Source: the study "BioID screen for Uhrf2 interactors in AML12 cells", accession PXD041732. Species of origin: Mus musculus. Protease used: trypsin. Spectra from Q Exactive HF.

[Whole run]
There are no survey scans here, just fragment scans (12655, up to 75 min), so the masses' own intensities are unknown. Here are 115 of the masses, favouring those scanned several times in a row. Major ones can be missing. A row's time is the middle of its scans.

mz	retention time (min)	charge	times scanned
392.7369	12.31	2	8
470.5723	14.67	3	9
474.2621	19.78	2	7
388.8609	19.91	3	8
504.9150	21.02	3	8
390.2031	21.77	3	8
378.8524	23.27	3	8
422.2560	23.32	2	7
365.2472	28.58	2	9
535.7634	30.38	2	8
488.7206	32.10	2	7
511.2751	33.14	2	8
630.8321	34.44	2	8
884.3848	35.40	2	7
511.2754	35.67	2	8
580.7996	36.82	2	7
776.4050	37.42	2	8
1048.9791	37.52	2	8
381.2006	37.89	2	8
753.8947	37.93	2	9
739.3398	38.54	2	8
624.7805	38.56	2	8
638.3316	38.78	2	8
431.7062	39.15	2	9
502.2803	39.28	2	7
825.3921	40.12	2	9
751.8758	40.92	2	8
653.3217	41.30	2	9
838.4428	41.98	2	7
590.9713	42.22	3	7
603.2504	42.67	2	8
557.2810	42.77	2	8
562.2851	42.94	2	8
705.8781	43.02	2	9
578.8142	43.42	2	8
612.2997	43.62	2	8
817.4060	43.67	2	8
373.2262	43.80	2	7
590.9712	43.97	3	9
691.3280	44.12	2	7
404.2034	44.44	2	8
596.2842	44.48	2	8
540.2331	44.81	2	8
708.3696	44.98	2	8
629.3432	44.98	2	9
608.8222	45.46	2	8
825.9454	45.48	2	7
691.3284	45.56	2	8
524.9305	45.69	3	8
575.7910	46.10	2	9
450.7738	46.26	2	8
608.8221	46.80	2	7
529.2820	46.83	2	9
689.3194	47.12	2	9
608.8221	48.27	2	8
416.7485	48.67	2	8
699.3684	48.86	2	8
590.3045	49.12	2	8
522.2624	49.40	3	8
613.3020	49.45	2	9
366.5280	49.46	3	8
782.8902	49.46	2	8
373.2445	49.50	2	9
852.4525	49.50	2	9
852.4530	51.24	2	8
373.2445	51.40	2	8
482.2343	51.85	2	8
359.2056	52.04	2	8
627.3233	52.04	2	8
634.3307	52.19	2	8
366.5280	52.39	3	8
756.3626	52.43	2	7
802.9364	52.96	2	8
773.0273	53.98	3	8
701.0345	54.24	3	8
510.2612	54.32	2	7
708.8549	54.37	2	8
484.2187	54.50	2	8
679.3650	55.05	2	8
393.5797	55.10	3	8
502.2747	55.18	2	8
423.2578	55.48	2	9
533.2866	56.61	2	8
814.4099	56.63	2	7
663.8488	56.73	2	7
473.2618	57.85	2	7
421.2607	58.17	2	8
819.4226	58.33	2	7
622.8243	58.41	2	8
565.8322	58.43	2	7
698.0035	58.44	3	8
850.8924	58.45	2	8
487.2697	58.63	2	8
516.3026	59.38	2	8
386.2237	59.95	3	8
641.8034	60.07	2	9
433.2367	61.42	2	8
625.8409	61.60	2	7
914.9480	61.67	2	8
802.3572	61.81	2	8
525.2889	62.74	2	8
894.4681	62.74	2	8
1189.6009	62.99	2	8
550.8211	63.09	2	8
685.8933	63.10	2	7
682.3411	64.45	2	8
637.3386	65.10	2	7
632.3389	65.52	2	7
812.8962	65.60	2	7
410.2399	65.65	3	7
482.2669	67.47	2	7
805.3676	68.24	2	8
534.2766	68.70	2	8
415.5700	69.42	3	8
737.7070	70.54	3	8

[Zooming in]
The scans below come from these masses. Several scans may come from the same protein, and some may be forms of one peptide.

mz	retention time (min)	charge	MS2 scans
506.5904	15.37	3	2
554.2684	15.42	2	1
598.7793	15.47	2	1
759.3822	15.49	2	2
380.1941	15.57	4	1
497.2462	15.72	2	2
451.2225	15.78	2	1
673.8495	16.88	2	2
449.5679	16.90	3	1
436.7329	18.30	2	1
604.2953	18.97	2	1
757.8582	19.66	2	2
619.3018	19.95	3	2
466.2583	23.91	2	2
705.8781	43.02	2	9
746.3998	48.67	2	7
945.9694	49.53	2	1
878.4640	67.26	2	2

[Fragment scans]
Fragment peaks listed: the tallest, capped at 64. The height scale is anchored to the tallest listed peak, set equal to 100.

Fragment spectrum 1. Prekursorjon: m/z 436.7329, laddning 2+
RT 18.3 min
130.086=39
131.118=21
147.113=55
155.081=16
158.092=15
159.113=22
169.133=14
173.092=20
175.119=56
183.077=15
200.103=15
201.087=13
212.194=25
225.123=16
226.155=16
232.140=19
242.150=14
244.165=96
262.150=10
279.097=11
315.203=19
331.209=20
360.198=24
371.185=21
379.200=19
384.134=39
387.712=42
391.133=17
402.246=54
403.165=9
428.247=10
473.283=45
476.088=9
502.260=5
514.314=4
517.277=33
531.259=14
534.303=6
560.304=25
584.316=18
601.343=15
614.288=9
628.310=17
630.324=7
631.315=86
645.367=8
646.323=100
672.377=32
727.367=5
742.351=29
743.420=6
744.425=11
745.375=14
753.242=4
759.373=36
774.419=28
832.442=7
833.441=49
Assignments: y(1) at 175.12, y(4) at 473.28, y(6) at 672.38, y(3) at 360.20, a(2) at 173.09, y(2) at 232.14, y(5)-NH3 at 584.32, y(5) at 601.34, b(2)-H2O at 183.08, y(1)-NH3 at 158.09, b(2) at 201.09, y(7) at 743.42
Putative peptide: EAAQLQGR
Probability correct: 99%
Looks chimeric with: VKEAMAPK (2+, m/z 437.25): y(1) at 147.11, y(2) at 244.17, y(3) at 315.20, b(4) at 428.25, y(5) at 517.28, b(6) at 630.32, y(6) at 646.32, y(7) at 774.42

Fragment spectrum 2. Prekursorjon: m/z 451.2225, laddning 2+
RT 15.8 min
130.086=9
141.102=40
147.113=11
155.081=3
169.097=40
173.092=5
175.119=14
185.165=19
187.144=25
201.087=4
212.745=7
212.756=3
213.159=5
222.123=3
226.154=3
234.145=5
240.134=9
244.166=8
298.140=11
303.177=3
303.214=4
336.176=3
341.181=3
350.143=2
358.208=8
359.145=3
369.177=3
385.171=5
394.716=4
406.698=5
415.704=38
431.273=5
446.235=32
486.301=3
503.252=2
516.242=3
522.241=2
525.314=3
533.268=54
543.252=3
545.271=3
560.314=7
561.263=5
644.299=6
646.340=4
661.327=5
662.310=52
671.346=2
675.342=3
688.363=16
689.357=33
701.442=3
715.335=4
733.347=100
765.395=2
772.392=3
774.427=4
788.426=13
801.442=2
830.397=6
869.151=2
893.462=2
Assignments: y(7) at 733.35, y(5) at 533.27, y(6) at 662.31, a(2) at 141.10, b(2) at 169.10, y(8)^2 at 415.70, y(4) at 446.24, y(1) at 175.12, internal PAE at 298.14, b(3) at 240.13, y(8) at 830.40, y(6)-H2O at 644.30, internal PAES at 385.17, y(8)-H2O^2 at 406.70, internal AE-CO at 173.09, internal AE at 201.09, y(7)-H2O at 715.34, b(4) at 369.18, a(4) at 341.18, b(3)-H2O at 222.12, y(5)-NH3 at 516.24
Putative peptide: APAESPSSR
Probability correct: 99%

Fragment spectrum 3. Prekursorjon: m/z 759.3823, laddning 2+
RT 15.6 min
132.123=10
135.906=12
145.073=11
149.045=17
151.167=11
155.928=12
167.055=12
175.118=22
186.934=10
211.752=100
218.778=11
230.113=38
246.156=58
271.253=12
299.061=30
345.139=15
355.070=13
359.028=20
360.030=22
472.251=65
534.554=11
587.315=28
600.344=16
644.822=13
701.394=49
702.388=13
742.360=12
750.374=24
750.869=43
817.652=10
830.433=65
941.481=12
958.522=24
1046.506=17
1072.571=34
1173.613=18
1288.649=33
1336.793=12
Assignments: y(4) at 472.25, y(7) at 830.43, y(2) at 246.16, y(6) at 701.39, parent-NH3^2 at 750.87, b(2) at 230.11, y(9) at 1072.57, y(11) at 1288.65, y(10)^2 at 587.32, y(8) at 958.52, parent-H2O^2 at 750.37, y(1) at 175.12, y(10) at 1173.61, b(9) at 1046.51, y(5) at 600.34, b(3) at 345.14, y(11)^2 at 644.82
Putative peptide: TQDTNKETKPEAR
Probability correct: 99%

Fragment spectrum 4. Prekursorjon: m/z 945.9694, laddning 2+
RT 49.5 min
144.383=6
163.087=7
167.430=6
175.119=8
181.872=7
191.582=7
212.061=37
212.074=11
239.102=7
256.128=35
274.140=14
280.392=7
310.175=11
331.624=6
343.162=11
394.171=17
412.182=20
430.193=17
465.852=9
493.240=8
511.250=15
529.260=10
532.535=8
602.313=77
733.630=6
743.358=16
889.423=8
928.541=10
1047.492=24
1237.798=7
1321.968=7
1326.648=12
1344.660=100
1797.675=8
Assignments: y(14) at 1344.66, y(6) at 602.31, b(3)-H2O at 256.13, y(11) at 1047.49, b(5)-H2O at 430.19, b(3) at 274.14, y(14)-H2O at 1326.65, b(4)-H2O at 343.16, b(6)-H2O at 529.26, y(9) at 889.42
Putative peptide: SSVSSVPSLGTATDPEASAK
Probability correct: 90%

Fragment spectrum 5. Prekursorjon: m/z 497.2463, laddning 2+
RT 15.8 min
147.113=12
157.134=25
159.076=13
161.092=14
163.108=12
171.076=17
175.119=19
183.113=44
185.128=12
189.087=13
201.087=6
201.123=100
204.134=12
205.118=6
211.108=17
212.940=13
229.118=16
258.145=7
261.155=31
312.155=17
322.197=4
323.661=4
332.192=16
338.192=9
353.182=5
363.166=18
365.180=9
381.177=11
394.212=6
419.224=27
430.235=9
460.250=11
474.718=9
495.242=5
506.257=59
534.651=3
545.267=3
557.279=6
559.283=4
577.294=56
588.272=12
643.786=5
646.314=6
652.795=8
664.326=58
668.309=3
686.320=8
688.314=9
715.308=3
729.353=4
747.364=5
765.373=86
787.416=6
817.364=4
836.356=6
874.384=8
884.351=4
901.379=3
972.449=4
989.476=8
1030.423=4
Assignments: a(2) at 201.12, y(9) at 765.37, y(6) at 506.26, y(8) at 664.33, y(7) at 577.29, y(3) at 261.16, y(5) at 419.22, b(3)-H2O at 312.16, b(2)-H2O at 211.11, internal TS-H2O at 171.08, y(4) at 332.19, b(2) at 229.12, internal TS-CO at 161.09, internal SA at 159.08, internal TS at 189.09, y(2) at 204.13, y(1) at 147.11, y(8)-H2O at 646.31, y(9)-H2O at 747.36, y(8)-H2O^2 at 323.66, y(7)-H2O at 559.28
Putative peptide: EVTSASSAGGK
Probability correct: 99%

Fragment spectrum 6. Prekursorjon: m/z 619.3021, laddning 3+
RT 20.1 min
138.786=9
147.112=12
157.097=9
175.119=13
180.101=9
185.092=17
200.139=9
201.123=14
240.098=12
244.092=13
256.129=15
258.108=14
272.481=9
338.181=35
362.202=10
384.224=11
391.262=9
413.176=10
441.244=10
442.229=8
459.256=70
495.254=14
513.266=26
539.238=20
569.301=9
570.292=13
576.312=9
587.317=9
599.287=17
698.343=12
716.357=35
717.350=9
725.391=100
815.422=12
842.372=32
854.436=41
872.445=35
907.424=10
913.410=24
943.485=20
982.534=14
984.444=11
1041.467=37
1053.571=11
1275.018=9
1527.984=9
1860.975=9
Assignments: y(4) at 459.26, y(8)-H2O at 854.44, b(10) at 1041.47, y(8) at 872.45, y(6) at 716.36, b(7) at 842.37, b(8) at 913.41, y(9) at 943.49, internal PS at 185.09, b(5) at 599.29, internal EQ at 258.11, internal QD at 244.09, y(1) at 147.11, y(6)-H2O at 698.34, internal EQ-H2O at 240.10, y(7) at 815.42, b(9) at 984.44, y(4)-H2O at 441.24, b(7)-NH3^2 at 413.18, y(3) at 362.20, internal GV at 157.10, y(5)-H2O at 569.30, y(5) at 587.32, y(4)-NH3 at 442.23
Putative peptide: ANREQQDAAGVEQPSQK
Probability correct: 99%

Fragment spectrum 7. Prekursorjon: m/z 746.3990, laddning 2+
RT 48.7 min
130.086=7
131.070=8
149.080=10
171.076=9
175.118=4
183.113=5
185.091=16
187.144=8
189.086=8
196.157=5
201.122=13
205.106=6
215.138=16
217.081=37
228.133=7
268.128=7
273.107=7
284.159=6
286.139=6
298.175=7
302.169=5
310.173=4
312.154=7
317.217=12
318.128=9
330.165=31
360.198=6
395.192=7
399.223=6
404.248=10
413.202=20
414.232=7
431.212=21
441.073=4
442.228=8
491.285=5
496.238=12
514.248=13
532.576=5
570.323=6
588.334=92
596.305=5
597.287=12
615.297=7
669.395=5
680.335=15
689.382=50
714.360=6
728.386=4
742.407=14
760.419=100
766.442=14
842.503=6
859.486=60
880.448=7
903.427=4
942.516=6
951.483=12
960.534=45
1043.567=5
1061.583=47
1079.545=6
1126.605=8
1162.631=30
Assignments: y(8) at 760.42, y(6) at 588.33, y(9) at 859.49, y(7) at 689.38, y(11) at 1061.58, y(10) at 960.53, b(2) at 217.08, b(3) at 330.17, y(12) at 1162.63, b(4) at 431.21, b(4)-H2O at 413.20, internal PS at 185.09, internal LT at 215.14, y(8)-H2O at 742.41, b(5)-H2O at 514.25, internal TV at 201.12, y(3) at 317.22, y(4) at 404.25, a(2) at 189.09, internal LT-CO at 187.14, internal PSSGL at 442.23, internal TPS-H2O at 268.13, b(3)-H2O at 312.15, b(6)-H2O at 615.30, y(1)-NH3 at 130.09, b(7)-H2O at 714.36, y(10)-H2O at 942.52, internal TPS at 286.14, y(6)-H2O at 570.32, a(3) at 302.17, y(11)-H2O at 1043.57, internal TV-H2O at 183.11, y(5) at 491.29
Putative peptide: TDLTTTVATPSSGLK
Probability correct: 99%

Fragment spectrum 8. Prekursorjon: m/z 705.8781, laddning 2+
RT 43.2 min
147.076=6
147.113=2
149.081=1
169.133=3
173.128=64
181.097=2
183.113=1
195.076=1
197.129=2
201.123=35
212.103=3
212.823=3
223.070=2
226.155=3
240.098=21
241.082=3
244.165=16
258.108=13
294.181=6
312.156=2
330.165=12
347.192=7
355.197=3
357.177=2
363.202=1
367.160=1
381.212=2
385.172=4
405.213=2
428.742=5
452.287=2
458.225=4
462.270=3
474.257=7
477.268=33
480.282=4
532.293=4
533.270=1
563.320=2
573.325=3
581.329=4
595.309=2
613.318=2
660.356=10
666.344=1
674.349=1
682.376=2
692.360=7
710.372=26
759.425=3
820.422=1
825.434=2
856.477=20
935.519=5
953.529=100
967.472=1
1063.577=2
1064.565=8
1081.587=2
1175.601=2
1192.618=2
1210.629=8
Assignments: y(9) at 953.53, a(2) at 173.13, b(2) at 201.12, y(9)^2 at 477.27, internal EQ-H2O at 240.10, y(8) at 856.48, y(2) at 244.17, internal EQ at 258.11, b(3) at 330.17, y(6) at 660.36, y(11) at 1210.63, y(10)-NH3 at 1064.57, y(4) at 474.26, internal PPV at 294.18, y(8)^2 at 428.74, y(9)-H2O at 935.52, internal PPVSV at 480.28, b(4) at 458.23, internal PPVSVT at 581.33, y(10)-H2O^2 at 532.29, internal PV-CO at 169.13, y(2)-H2O at 226.16, y(7) at 759.43, y(5) at 573.33, y(3)-H2O at 355.20, b(3)-H2O at 312.16, y(10) at 1081.59, internal PVSVTE at 613.32, internal PPVS at 381.21, y(10)-H2O at 1063.58, y(11)-H2O at 1192.62, y(1) at 147.11, internal PV at 197.13, internal VEQ at 357.18, b(2)-H2O at 183.11, b(8)-H2O at 820.42
Putative peptide: TVEQPPVSVTEPK
Probability correct: 99%

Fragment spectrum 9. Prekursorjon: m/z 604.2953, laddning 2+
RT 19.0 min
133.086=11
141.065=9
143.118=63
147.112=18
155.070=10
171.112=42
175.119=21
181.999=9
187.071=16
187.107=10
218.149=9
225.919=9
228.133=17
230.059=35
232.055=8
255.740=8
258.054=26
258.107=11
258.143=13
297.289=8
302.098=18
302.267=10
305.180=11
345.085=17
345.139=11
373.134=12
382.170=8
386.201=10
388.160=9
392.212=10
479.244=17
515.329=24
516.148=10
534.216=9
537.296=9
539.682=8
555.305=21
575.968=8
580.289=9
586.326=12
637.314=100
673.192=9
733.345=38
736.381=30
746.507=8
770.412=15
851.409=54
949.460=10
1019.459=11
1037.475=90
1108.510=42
Assignments: y(7) at 637.31, y(11) at 1037.48, a(2) at 143.12, y(9) at 851.41, y(12) at 1108.51, b(2) at 171.11, y(8) at 736.38, internal GED at 302.10, y(1) at 147.11, y(5) at 479.24, b(3) at 228.13, internal GE at 187.07, internal VGT at 258.14, internal AGED at 373.13, y(11)-H2O at 1019.46, internal AGE at 258.11, y(3) at 305.18, y(4) at 392.21, y(6) at 580.29, y(2) at 218.15
Putative peptide: VAGEDVGTSSSAK
Probability correct: 99%

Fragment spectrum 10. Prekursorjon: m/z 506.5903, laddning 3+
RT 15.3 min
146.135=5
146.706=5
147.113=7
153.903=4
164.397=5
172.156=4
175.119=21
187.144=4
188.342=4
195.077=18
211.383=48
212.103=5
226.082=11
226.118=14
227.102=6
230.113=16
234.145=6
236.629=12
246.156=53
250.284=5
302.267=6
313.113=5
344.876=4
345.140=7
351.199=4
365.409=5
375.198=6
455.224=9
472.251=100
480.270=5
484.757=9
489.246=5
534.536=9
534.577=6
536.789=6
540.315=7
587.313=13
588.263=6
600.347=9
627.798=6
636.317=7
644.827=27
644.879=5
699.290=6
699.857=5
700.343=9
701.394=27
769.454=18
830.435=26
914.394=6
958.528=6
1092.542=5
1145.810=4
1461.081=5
Same neutral mass as scan 3, at another charge and at about the same time. The peaks in common include scan 3's y(2), y(4), y(5), y(6), y(7), y(8), y(10)^2 and y(11)^2.
Assignments: y(4) at 472.25, y(2) at 246.16, y(6) at 701.39, y(11)^2 at 644.83, y(7) at 830.44, y(1) at 175.12, b(2) at 230.11, y(10)^2 at 587.31, y(4)^2 at 236.63, y(12)-NH3^2 at 700.34, y(4)-NH3 at 455.22, y(5) at 600.35, y(11)-NH3^2 at 636.32, b(3) at 345.14, y(8) at 958.53, y(3) at 375.20, internal PE at 227.10, y(9)^2 at 536.79, b(11)-H2O^2 at 627.80, b(2)-H2O at 212.10, y(12)-H2O^2 at 699.86, y(6)^2 at 351.20
Putative peptide: TQDTNKETKPEAR
Probability correct: 99%

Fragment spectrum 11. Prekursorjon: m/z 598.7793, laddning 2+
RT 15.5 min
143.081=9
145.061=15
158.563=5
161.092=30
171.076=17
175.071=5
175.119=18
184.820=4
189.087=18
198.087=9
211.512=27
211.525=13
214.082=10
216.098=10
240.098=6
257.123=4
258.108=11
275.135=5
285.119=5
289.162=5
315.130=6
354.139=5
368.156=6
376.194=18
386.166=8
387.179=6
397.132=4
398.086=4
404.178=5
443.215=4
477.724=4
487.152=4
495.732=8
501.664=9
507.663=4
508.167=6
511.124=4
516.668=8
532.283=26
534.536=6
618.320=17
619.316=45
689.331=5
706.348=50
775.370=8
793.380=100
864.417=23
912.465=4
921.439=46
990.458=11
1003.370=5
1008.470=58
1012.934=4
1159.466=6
Assignments: y(8) at 793.38, y(11) at 1008.47, y(7) at 706.35, y(10) at 921.44, y(6) at 619.32, a(2) at 161.09, y(5) at 532.28, y(9) at 864.42, b(2) at 189.09, y(1) at 175.12, y(3) at 376.19, b(2)-H2O at 171.08, internal SG at 145.06, b(3)-H2O at 258.11, y(11)-H2O at 990.46, internal SGA at 216.10, internal SGA-H2O at 198.09, y(11)-H2O^2 at 495.73, b(5)-H2O at 386.17, y(8)-H2O at 775.37, b(4)-H2O at 315.13, b(5) at 404.18, y(2) at 289.16, internal SS at 175.07
Putative peptide: TSSGASSSGVSNR
Probability correct: 99%

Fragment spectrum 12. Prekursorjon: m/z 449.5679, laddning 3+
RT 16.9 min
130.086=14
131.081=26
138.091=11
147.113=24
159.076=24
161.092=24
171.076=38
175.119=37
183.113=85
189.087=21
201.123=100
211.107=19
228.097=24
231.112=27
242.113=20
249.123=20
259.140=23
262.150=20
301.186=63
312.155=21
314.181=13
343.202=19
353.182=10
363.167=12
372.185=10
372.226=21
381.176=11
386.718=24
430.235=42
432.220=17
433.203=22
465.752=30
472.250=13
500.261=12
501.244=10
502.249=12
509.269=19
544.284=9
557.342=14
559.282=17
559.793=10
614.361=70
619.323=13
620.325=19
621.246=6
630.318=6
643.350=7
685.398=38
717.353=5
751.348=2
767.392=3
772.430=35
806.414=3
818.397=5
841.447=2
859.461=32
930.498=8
Relative to scan 5, the neutral mass is about 353.20 Da heavier. Shared peaks include that scan's y(1). Shifted by that mass: that scan's y(2) to 557.34 (y(6) here), y(3) to 614.36 (y(7) here), y(4) to 685.40 (y(8) here), y(5) to 772.43 (y(9) here), y(6) to 859.46 (y(10) here).
Assignments: a(2) at 201.12, y(7) at 614.36, y(3) at 301.19, y(10)^2 at 430.24, internal TS-H2O at 171.08, y(8) at 685.40, y(9) at 772.43, y(10) at 859.46, y(11)^2 at 465.75, internal SA-CO at 131.08, internal SA at 159.08, y(9)^2 at 386.72, y(1) at 147.11, internal TS-CO at 161.09, b(3)-H2O at 312.16, internal TS at 189.09, y(4) at 372.23, y(8)^2 at 343.20, y(12)^2 at 509.27, b(2)-H2O at 211.11, y(1)-NH3 at 130.09, y(6) at 557.34, internal AGGK at 314.18, y(12)-H2O^2 at 500.26, y(13)^2 at 559.79, y(11) at 930.50, y(10)-H2O at 841.45
Putative peptide: EVTSASSAGGKAPGK
Probability correct: 99%

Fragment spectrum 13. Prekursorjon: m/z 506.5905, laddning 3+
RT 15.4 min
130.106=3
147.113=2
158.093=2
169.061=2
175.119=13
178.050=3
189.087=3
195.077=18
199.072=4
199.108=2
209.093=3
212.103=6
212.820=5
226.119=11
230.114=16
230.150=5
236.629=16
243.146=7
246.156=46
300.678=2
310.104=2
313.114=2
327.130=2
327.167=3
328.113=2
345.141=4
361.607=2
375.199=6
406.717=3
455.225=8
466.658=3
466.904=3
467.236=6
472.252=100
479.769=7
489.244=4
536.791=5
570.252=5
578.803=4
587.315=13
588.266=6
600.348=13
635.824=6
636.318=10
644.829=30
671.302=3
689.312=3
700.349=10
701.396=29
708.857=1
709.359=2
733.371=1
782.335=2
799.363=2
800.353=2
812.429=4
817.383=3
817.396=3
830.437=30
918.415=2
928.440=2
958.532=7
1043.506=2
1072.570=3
Same neutral mass as scan 3, in a different charge state and at about the same time. The peaks in common include that scan's y(4), y(5), y(6), y(7), y(8), y(9), y(10)^2 and y(11)^2.
Assignments: y(4) at 472.25, y(2) at 246.16, y(11)^2 at 644.83, y(7) at 830.44, y(6) at 701.40, y(4)^2 at 236.63, b(2) at 230.11, y(10)^2 at 587.32, y(1) at 175.12, y(5) at 600.35, y(12)-NH3^2 at 700.35, y(11)-NH3^2 at 636.32, y(4)-NH3 at 455.23, internal NK at 243.15, y(8) at 958.53, y(8)^2 at 479.77, y(3) at 375.20, y(11)-H2O^2 at 635.82, b(2)-H2O at 212.10, internal TK at 230.15, y(9)^2 at 536.79, y(10)-NH3^2 at 578.80, y(7)-H2O at 812.43, b(3) at 345.14, b(6)-NH3 at 671.30, y(7)-H2O^2 at 406.72, y(9) at 1072.57, b(3)-NH3 at 328.11, y(12)^2 iso1 at 709.36, b(8) at 918.42, y(1)-NH3 at 158.09, b(3)-H2O at 327.13, y(5)^2 at 300.68, b(7)-H2O at 799.36, y(12)^2 at 708.86
Putative peptide: TQDTNKETKPEAR
Probability correct: 99%

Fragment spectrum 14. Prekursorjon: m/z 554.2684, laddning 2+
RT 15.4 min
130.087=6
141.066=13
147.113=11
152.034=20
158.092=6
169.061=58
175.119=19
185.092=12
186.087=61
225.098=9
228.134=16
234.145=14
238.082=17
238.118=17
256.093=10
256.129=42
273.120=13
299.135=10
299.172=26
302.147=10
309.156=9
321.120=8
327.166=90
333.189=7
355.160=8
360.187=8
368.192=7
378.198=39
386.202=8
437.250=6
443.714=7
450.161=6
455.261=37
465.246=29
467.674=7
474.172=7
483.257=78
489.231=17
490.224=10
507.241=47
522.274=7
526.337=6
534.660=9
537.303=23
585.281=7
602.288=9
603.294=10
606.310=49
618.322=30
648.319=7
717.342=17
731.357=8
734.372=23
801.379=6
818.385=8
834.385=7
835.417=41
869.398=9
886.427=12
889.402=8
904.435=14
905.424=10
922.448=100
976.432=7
Assignments: y(9) at 922.45, b(2) at 186.09, b(2)-NH3 at 169.06, y(6) at 606.31, y(5) at 507.24, y(8) at 835.42, y(4) at 378.20, y(7) at 734.37, y(7)-NH3 at 717.34, y(5)-H2O at 489.23, internal QV at 228.13, y(9)-H2O at 904.44, y(2) at 234.15, b(3) at 273.12, y(1) at 147.11, y(9)-NH3 at 905.42, b(3)-NH3 at 256.09, y(8)-NH3 at 818.39, y(4)-H2O at 360.19, y(1)-NH3 at 130.09, a(2) at 158.09
Putative peptide: GQSTQVEGSSK
Probability correct: 99%

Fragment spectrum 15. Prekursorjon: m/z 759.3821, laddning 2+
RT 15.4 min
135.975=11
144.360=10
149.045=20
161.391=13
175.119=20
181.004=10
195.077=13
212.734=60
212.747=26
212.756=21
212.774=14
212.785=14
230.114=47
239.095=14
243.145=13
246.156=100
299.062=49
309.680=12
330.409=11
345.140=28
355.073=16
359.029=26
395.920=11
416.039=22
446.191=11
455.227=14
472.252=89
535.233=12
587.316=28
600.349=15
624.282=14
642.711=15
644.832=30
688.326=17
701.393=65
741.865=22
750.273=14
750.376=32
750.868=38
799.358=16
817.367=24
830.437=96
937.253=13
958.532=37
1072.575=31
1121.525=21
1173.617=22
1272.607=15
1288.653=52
Same neutral mass as scan 13, in a different charge state and at about the same time. The peaks in common include that scan's y(4), y(5), y(6), y(7), y(8), y(9), y(10)^2 and y(11)^2.
Assignments: y(2) at 246.16, y(7) at 830.44, y(4) at 472.25, y(6) at 701.39, y(11) at 1288.65, b(2) at 230.11, parent-NH3^2 at 750.87, y(8) at 958.53, parent-H2O^2 at 750.38, y(9) at 1072.58, y(11)^2 at 644.83, b(3) at 345.14, y(10)^2 at 587.32, b(7) at 817.37, y(10) at 1173.62, y(1) at 175.12, b(6) at 688.33, b(7)-H2O at 799.36, y(5) at 600.35, b(11) at 1272.61, y(4)-NH3 at 455.23, internal NK at 243.15, b(4) at 446.19
Putative peptide: TQDTNKETKPEAR
Probability correct: 99%

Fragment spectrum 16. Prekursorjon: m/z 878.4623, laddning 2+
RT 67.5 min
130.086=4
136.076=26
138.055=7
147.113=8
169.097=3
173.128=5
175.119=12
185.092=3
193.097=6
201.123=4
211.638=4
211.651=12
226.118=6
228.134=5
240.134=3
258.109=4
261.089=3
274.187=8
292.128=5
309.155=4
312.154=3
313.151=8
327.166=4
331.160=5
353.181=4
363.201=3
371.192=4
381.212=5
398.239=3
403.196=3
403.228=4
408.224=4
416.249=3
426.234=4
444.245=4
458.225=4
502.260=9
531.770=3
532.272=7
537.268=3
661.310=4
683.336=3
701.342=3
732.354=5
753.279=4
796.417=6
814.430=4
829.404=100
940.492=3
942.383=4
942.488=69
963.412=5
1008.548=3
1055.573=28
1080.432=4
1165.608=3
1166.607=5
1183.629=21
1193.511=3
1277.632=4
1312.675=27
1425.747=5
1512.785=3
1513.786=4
Assignments: y(7) at 829.40, y(8) at 942.49, y(9) at 1055.57, y(11) at 1312.68, y(10) at 1183.63, y(1) at 175.12, y(2) at 274.19, b(4)-H2O at 313.15, y(4) at 532.27, b(3)-H2O at 226.12, b(8)-H2O at 796.42, internal SL-CO at 173.13, y(12) at 1425.75, y(10)-NH3 at 1166.61, y(6) at 732.35, b(4) at 331.16, y(13) iso1 at 1513.79, b(8) at 814.43, internal EQ at 258.11, internal LEQ at 371.19, y(5) at 661.31, internal SLEQ at 458.23, internal SL at 201.12, b(5) at 444.25, internal LEQ-H2O at 353.18, y(3) at 403.23, b(5)-H2O at 426.23, internal PA at 169.10, y(13) at 1512.79, a(5) at 416.25, b(7) at 701.34, b(7)-H2O at 683.34
Putative peptide: GSVSLEQILPAEEEVR
Probability correct: 99%

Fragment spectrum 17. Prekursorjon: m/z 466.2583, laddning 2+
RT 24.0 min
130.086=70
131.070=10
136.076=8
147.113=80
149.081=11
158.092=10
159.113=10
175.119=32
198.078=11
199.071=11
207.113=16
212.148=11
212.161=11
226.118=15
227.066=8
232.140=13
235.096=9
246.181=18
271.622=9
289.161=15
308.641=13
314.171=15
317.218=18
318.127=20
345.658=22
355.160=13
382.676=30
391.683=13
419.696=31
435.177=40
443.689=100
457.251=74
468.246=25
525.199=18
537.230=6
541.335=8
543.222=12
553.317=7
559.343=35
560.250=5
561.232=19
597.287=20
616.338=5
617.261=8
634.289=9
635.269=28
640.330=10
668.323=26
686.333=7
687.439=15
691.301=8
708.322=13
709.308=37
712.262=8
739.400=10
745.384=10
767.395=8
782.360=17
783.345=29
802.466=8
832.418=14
Assignments: y(1) at 147.11, parent-H2O^2 at 457.25, y(1)-NH3 at 130.09, y(5) at 559.34, b(6)-H2O at 668.32, b(4)-H2O at 468.25, b(5)-H2O at 597.29, y(3) at 317.22, y(2) at 246.18, y(6) at 687.44, internal LEA at 314.17, b(3)-H2O at 355.16, b(7)-H2O at 767.40, b(2)-H2O at 227.07, y(5)-H2O at 541.34, y(7) at 802.47, b(6) at 686.33
Putative peptide: EDKLEAVK
Probability correct: 99%

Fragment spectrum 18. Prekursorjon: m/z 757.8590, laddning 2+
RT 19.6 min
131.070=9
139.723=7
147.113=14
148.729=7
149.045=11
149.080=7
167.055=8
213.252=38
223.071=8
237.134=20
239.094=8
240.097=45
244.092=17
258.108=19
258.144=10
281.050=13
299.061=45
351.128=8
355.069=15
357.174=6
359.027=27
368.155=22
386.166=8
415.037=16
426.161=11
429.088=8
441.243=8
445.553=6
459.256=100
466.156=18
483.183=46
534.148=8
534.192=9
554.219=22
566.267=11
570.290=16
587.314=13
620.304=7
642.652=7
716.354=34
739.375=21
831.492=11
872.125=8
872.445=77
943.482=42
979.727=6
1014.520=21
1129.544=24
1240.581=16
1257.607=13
Compared with scan 6, the neutral mass is about 341.18 Da lighter. The peaks in common include scan 6's y(1), y(4), y(5), y(6), y(8) and y(9). Shifted by that mass: that scan's b(5) to 258.11 (b(2) here).
Assignments: y(4) at 459.26, y(8) at 872.45, b(4)-H2O at 483.18, b(2)-H2O at 240.10, y(9) at 943.48, y(6) at 716.35, y(11) at 1129.54, b(5)-H2O at 554.22, b(3)-H2O at 368.16, y(10) at 1014.52, b(2) at 258.11, internal QD at 244.09, y(5)-NH3 at 570.29, y(12)-NH3 at 1240.58, y(1) at 147.11, y(12) at 1257.61, y(5) at 587.31, y(2)-NH3 at 258.14, b(3) at 386.17, y(4)-H2O at 441.24, y(12)-H2O^2 at 620.30, internal VEQ at 357.17
Putative peptide: EQQDAAGVEQPSQK
Probability correct: 99%

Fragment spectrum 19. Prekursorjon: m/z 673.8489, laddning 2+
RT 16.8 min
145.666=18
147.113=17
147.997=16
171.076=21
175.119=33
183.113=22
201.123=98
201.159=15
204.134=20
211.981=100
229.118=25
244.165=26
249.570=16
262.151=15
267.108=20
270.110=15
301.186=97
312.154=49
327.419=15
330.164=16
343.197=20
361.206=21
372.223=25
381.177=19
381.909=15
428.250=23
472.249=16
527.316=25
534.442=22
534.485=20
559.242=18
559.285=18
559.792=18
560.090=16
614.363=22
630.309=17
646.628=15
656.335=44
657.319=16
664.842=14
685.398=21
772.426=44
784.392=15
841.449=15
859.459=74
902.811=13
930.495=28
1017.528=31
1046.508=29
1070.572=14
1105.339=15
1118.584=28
The same neutral mass as scan 12, in a different charge state and at about the same time. The peaks in common include scan 12's y(3), y(4), y(7), y(8), y(9), y(10), y(11) and y(13)^2.
Assignments: a(2) at 201.12, y(3) at 301.19, y(10) at 859.46, b(3)-H2O at 312.15, y(9) at 772.43, y(12) at 1017.53, b(12) at 1046.51, y(11) at 930.50, y(13) at 1118.58, b(2) at 229.12, y(4) at 372.22, y(7) at 614.36, y(8) at 685.40, y(2) at 204.13, y(13)^2 at 559.79, y(1) at 147.11, b(3) at 330.16, y(10)-H2O at 841.45, parent-H2O^2 at 664.84
Putative peptide: EVTSASSAGGKAPGK
Probability correct: 99%

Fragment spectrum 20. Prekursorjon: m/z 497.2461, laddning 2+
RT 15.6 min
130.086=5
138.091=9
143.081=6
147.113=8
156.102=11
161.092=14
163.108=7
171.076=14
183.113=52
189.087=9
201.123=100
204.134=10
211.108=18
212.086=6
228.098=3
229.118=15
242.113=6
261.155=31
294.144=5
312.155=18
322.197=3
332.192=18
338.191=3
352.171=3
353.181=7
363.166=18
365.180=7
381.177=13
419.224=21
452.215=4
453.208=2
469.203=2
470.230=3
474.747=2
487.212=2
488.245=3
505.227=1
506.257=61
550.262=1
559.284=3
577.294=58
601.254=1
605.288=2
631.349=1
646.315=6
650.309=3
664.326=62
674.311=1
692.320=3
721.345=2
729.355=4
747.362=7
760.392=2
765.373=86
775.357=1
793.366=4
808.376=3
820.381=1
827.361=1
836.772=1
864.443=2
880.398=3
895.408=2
Same precursor as scan 5 and at about the same time. The peaks in common include that scan's y(2), y(3), y(4), y(5), y(6), y(7), y(8) and y(9).
Assignments: a(2) at 201.12, y(9) at 765.37, y(8) at 664.33, y(6) at 506.26, y(7) at 577.29, y(3) at 261.16, y(5) at 419.22, y(4) at 332.19, b(2)-H2O at 211.11, b(3)-H2O at 312.16, b(2) at 229.12, internal TS-H2O at 171.08, internal TS-CO at 161.09, y(2) at 204.13, internal TS at 189.09, y(1) at 147.11, y(9)-H2O at 747.36, y(8)-H2O at 646.32, y(1)-NH3 at 130.09, parent-H2O^2 at 488.25, y(7)-H2O at 559.28, y(10) at 864.44
Putative peptide: EVTSASSAGGK
Probability correct: 99%

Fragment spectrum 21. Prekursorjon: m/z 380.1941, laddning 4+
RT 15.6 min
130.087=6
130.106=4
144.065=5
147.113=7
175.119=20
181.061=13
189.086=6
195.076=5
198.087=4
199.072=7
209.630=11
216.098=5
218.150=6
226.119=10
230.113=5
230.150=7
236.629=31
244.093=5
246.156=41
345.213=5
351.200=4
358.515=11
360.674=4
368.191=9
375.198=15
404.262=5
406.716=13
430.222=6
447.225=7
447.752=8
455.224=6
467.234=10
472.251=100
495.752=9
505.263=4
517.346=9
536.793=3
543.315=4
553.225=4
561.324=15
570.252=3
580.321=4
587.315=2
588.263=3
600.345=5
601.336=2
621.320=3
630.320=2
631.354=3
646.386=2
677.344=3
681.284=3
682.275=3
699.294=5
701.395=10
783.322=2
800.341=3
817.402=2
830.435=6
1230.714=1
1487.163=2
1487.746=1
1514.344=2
Same neutral mass as scan 10, at another charge and at about the same time. Shared peaks include that scan's y(4), y(4)^2, y(5), y(6), y(6)^2, y(7), y(9)^2 and y(10)^2.
Assignments: y(4) at 472.25, y(2) at 246.16, y(4)^2 at 236.63, y(1) at 175.12, y(3) at 375.20, y(7)-H2O^2 at 406.72, y(6) at 701.40, internal TK at 230.15, y(11)^3 at 430.22, y(7) at 830.44, y(4)-NH3 at 455.22, internal QD at 244.09, b(2) at 230.11, internal TN at 216.10, y(5) at 600.35, y(6)^2 at 351.20, internal TN-H2O at 198.09, y(9)^2 at 536.79, b(7)-NH3 at 800.34, y(10)^2 at 587.32
Putative peptide: TQDTNKETKPEAR
Probability correct: 99%

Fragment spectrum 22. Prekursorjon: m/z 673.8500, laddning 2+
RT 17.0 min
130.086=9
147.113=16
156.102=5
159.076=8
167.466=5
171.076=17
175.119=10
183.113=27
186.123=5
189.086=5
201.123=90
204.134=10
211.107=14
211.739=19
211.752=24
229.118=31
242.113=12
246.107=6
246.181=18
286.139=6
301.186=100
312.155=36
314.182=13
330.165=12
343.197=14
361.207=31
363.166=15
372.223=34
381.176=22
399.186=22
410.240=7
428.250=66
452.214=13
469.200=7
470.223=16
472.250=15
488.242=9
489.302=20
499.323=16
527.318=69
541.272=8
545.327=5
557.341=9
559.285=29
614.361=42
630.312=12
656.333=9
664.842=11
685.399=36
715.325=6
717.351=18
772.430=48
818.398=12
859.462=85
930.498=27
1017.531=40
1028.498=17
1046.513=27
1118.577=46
The same precursor as scan 19 and at about the same time. Recurring here: that scan's y(4), y(7), y(8), y(9), y(10), y(11), y(12) and y(13).
Assignments: y(3) at 301.19, a(2) at 201.12, y(10) at 859.46, y(9) at 772.43, y(13) at 1118.58, y(7) at 614.36, y(12) at 1017.53, y(8) at 685.40, b(3)-H2O at 312.16, y(4) at 372.22, b(2) at 229.12, y(11) at 930.50, b(12) at 1046.51, b(4)-H2O at 399.19, internal TS-H2O at 171.08, b(12)-H2O at 1028.50, b(5)-H2O at 470.22, y(1) at 147.11, b(2)-H2O at 211.11, internal AGGK at 314.18, b(3) at 330.17, parent-H2O^2 at 664.84, y(2) at 204.13, y(1)-NH3 at 130.09, y(6) at 557.34, internal SA at 159.08, internal SAS at 246.11, b(8)-H2O at 715.33, internal TS at 189.09, y(2)-H2O at 186.12
Putative peptide: EVTSASSAGGKAPGK
Probability correct: 99%

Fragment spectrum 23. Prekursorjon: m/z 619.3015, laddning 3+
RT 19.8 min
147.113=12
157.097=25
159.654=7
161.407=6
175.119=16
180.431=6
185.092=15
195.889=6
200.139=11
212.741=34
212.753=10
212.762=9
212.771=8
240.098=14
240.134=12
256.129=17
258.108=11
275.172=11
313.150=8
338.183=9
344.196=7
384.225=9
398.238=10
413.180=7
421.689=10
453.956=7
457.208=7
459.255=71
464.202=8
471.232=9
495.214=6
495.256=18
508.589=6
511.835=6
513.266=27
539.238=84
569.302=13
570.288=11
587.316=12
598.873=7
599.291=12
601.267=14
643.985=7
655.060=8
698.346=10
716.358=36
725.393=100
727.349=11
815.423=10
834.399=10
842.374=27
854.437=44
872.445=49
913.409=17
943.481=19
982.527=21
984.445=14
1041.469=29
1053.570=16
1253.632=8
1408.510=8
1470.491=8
Same precursor as scan 6 and at about the same time. The peaks in common include scan 6's b(10), y(1), y(4), y(5), y(6), y(7), y(8) and y(9).
Assignments: y(4) at 459.26, y(8) at 872.45, y(8)-H2O at 854.44, y(6) at 716.36, b(10) at 1041.47, b(7) at 842.37, internal GV at 157.10, y(9) at 943.48, b(8) at 913.41, internal PS at 185.09, internal EQ-H2O at 240.10, b(9) at 984.45, y(5)-H2O at 569.30, y(1) at 147.11, b(5) at 599.29, y(5) at 587.32, y(5)-NH3 at 570.29, internal EQ at 258.11, y(2) at 275.17, b(6) at 727.35, y(7) at 815.42, b(7)^2 at 421.69, y(6)-H2O at 698.35, b(4) at 471.23, internal QPS at 313.15, b(8)^2 at 457.21, y(3)-H2O at 344.20, b(7)-NH3^2 at 413.18
Putative peptide: ANREQQDAAGVEQPSQK
Probability correct: 99%

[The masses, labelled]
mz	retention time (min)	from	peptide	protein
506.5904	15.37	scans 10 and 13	TQDTNKETKPEAR	Pold3
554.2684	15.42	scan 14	GQSTQVEGSSK	Kmt2a
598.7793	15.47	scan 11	TSSGASSSGVSNR	Kmt2a
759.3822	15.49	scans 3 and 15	TQDTNKETKPEAR	Pold3
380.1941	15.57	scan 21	TQDTNKETKPEAR	Pold3
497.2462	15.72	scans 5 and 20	EVTSASSAGGK	Pold3
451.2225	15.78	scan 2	APAESPSSR	Pold3
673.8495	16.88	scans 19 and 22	EVTSASSAGGKAPGK	Pold3
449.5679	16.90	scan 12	EVTSASSAGGKAPGK	Pold3
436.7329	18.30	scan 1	EAAQLQGR	Kmt2a
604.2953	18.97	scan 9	VAGEDVGTSSSAK	Kmt2a
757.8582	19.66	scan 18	EQQDAAGVEQPSQK	Kmt2a
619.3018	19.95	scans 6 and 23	ANREQQDAAGVEQPSQK	Kmt2a
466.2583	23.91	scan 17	EDKLEAVK	Pold3
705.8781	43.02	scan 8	TVEQPPVSVTEPK	Pold3
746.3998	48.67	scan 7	TDLTTTVATPSSGLK	Kmt2a
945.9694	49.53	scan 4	SSVSSVPSLGTATDPEASAK	Kmt2a
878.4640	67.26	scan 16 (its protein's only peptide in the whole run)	GSVSLEQILPAEEEVR	Dusp4 (rests on one peptide)

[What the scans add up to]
- Scans 1, 4, 6, 7, 9, 11, 14, 18 and 23: 8 peptides of Histone-lysine N-methyltransferase 2A (Kmt2a, P55200). These scans cover residues 388-395, 720-732, 913-925, 2223-2242, 2498-2508, 3201-3215 and 3583-3599 of its 3966 residues.
- Scans 2, 3, 5, 8, 10, 12, 13, 15, 17, 19, 20, 21 and 22: 6 peptides of DNA polymerase delta subunit 3 (Pold3, Q9EQ28). These scans cover residues 82-89, 144-152, 202-229 and 260-272 of its 462 residues.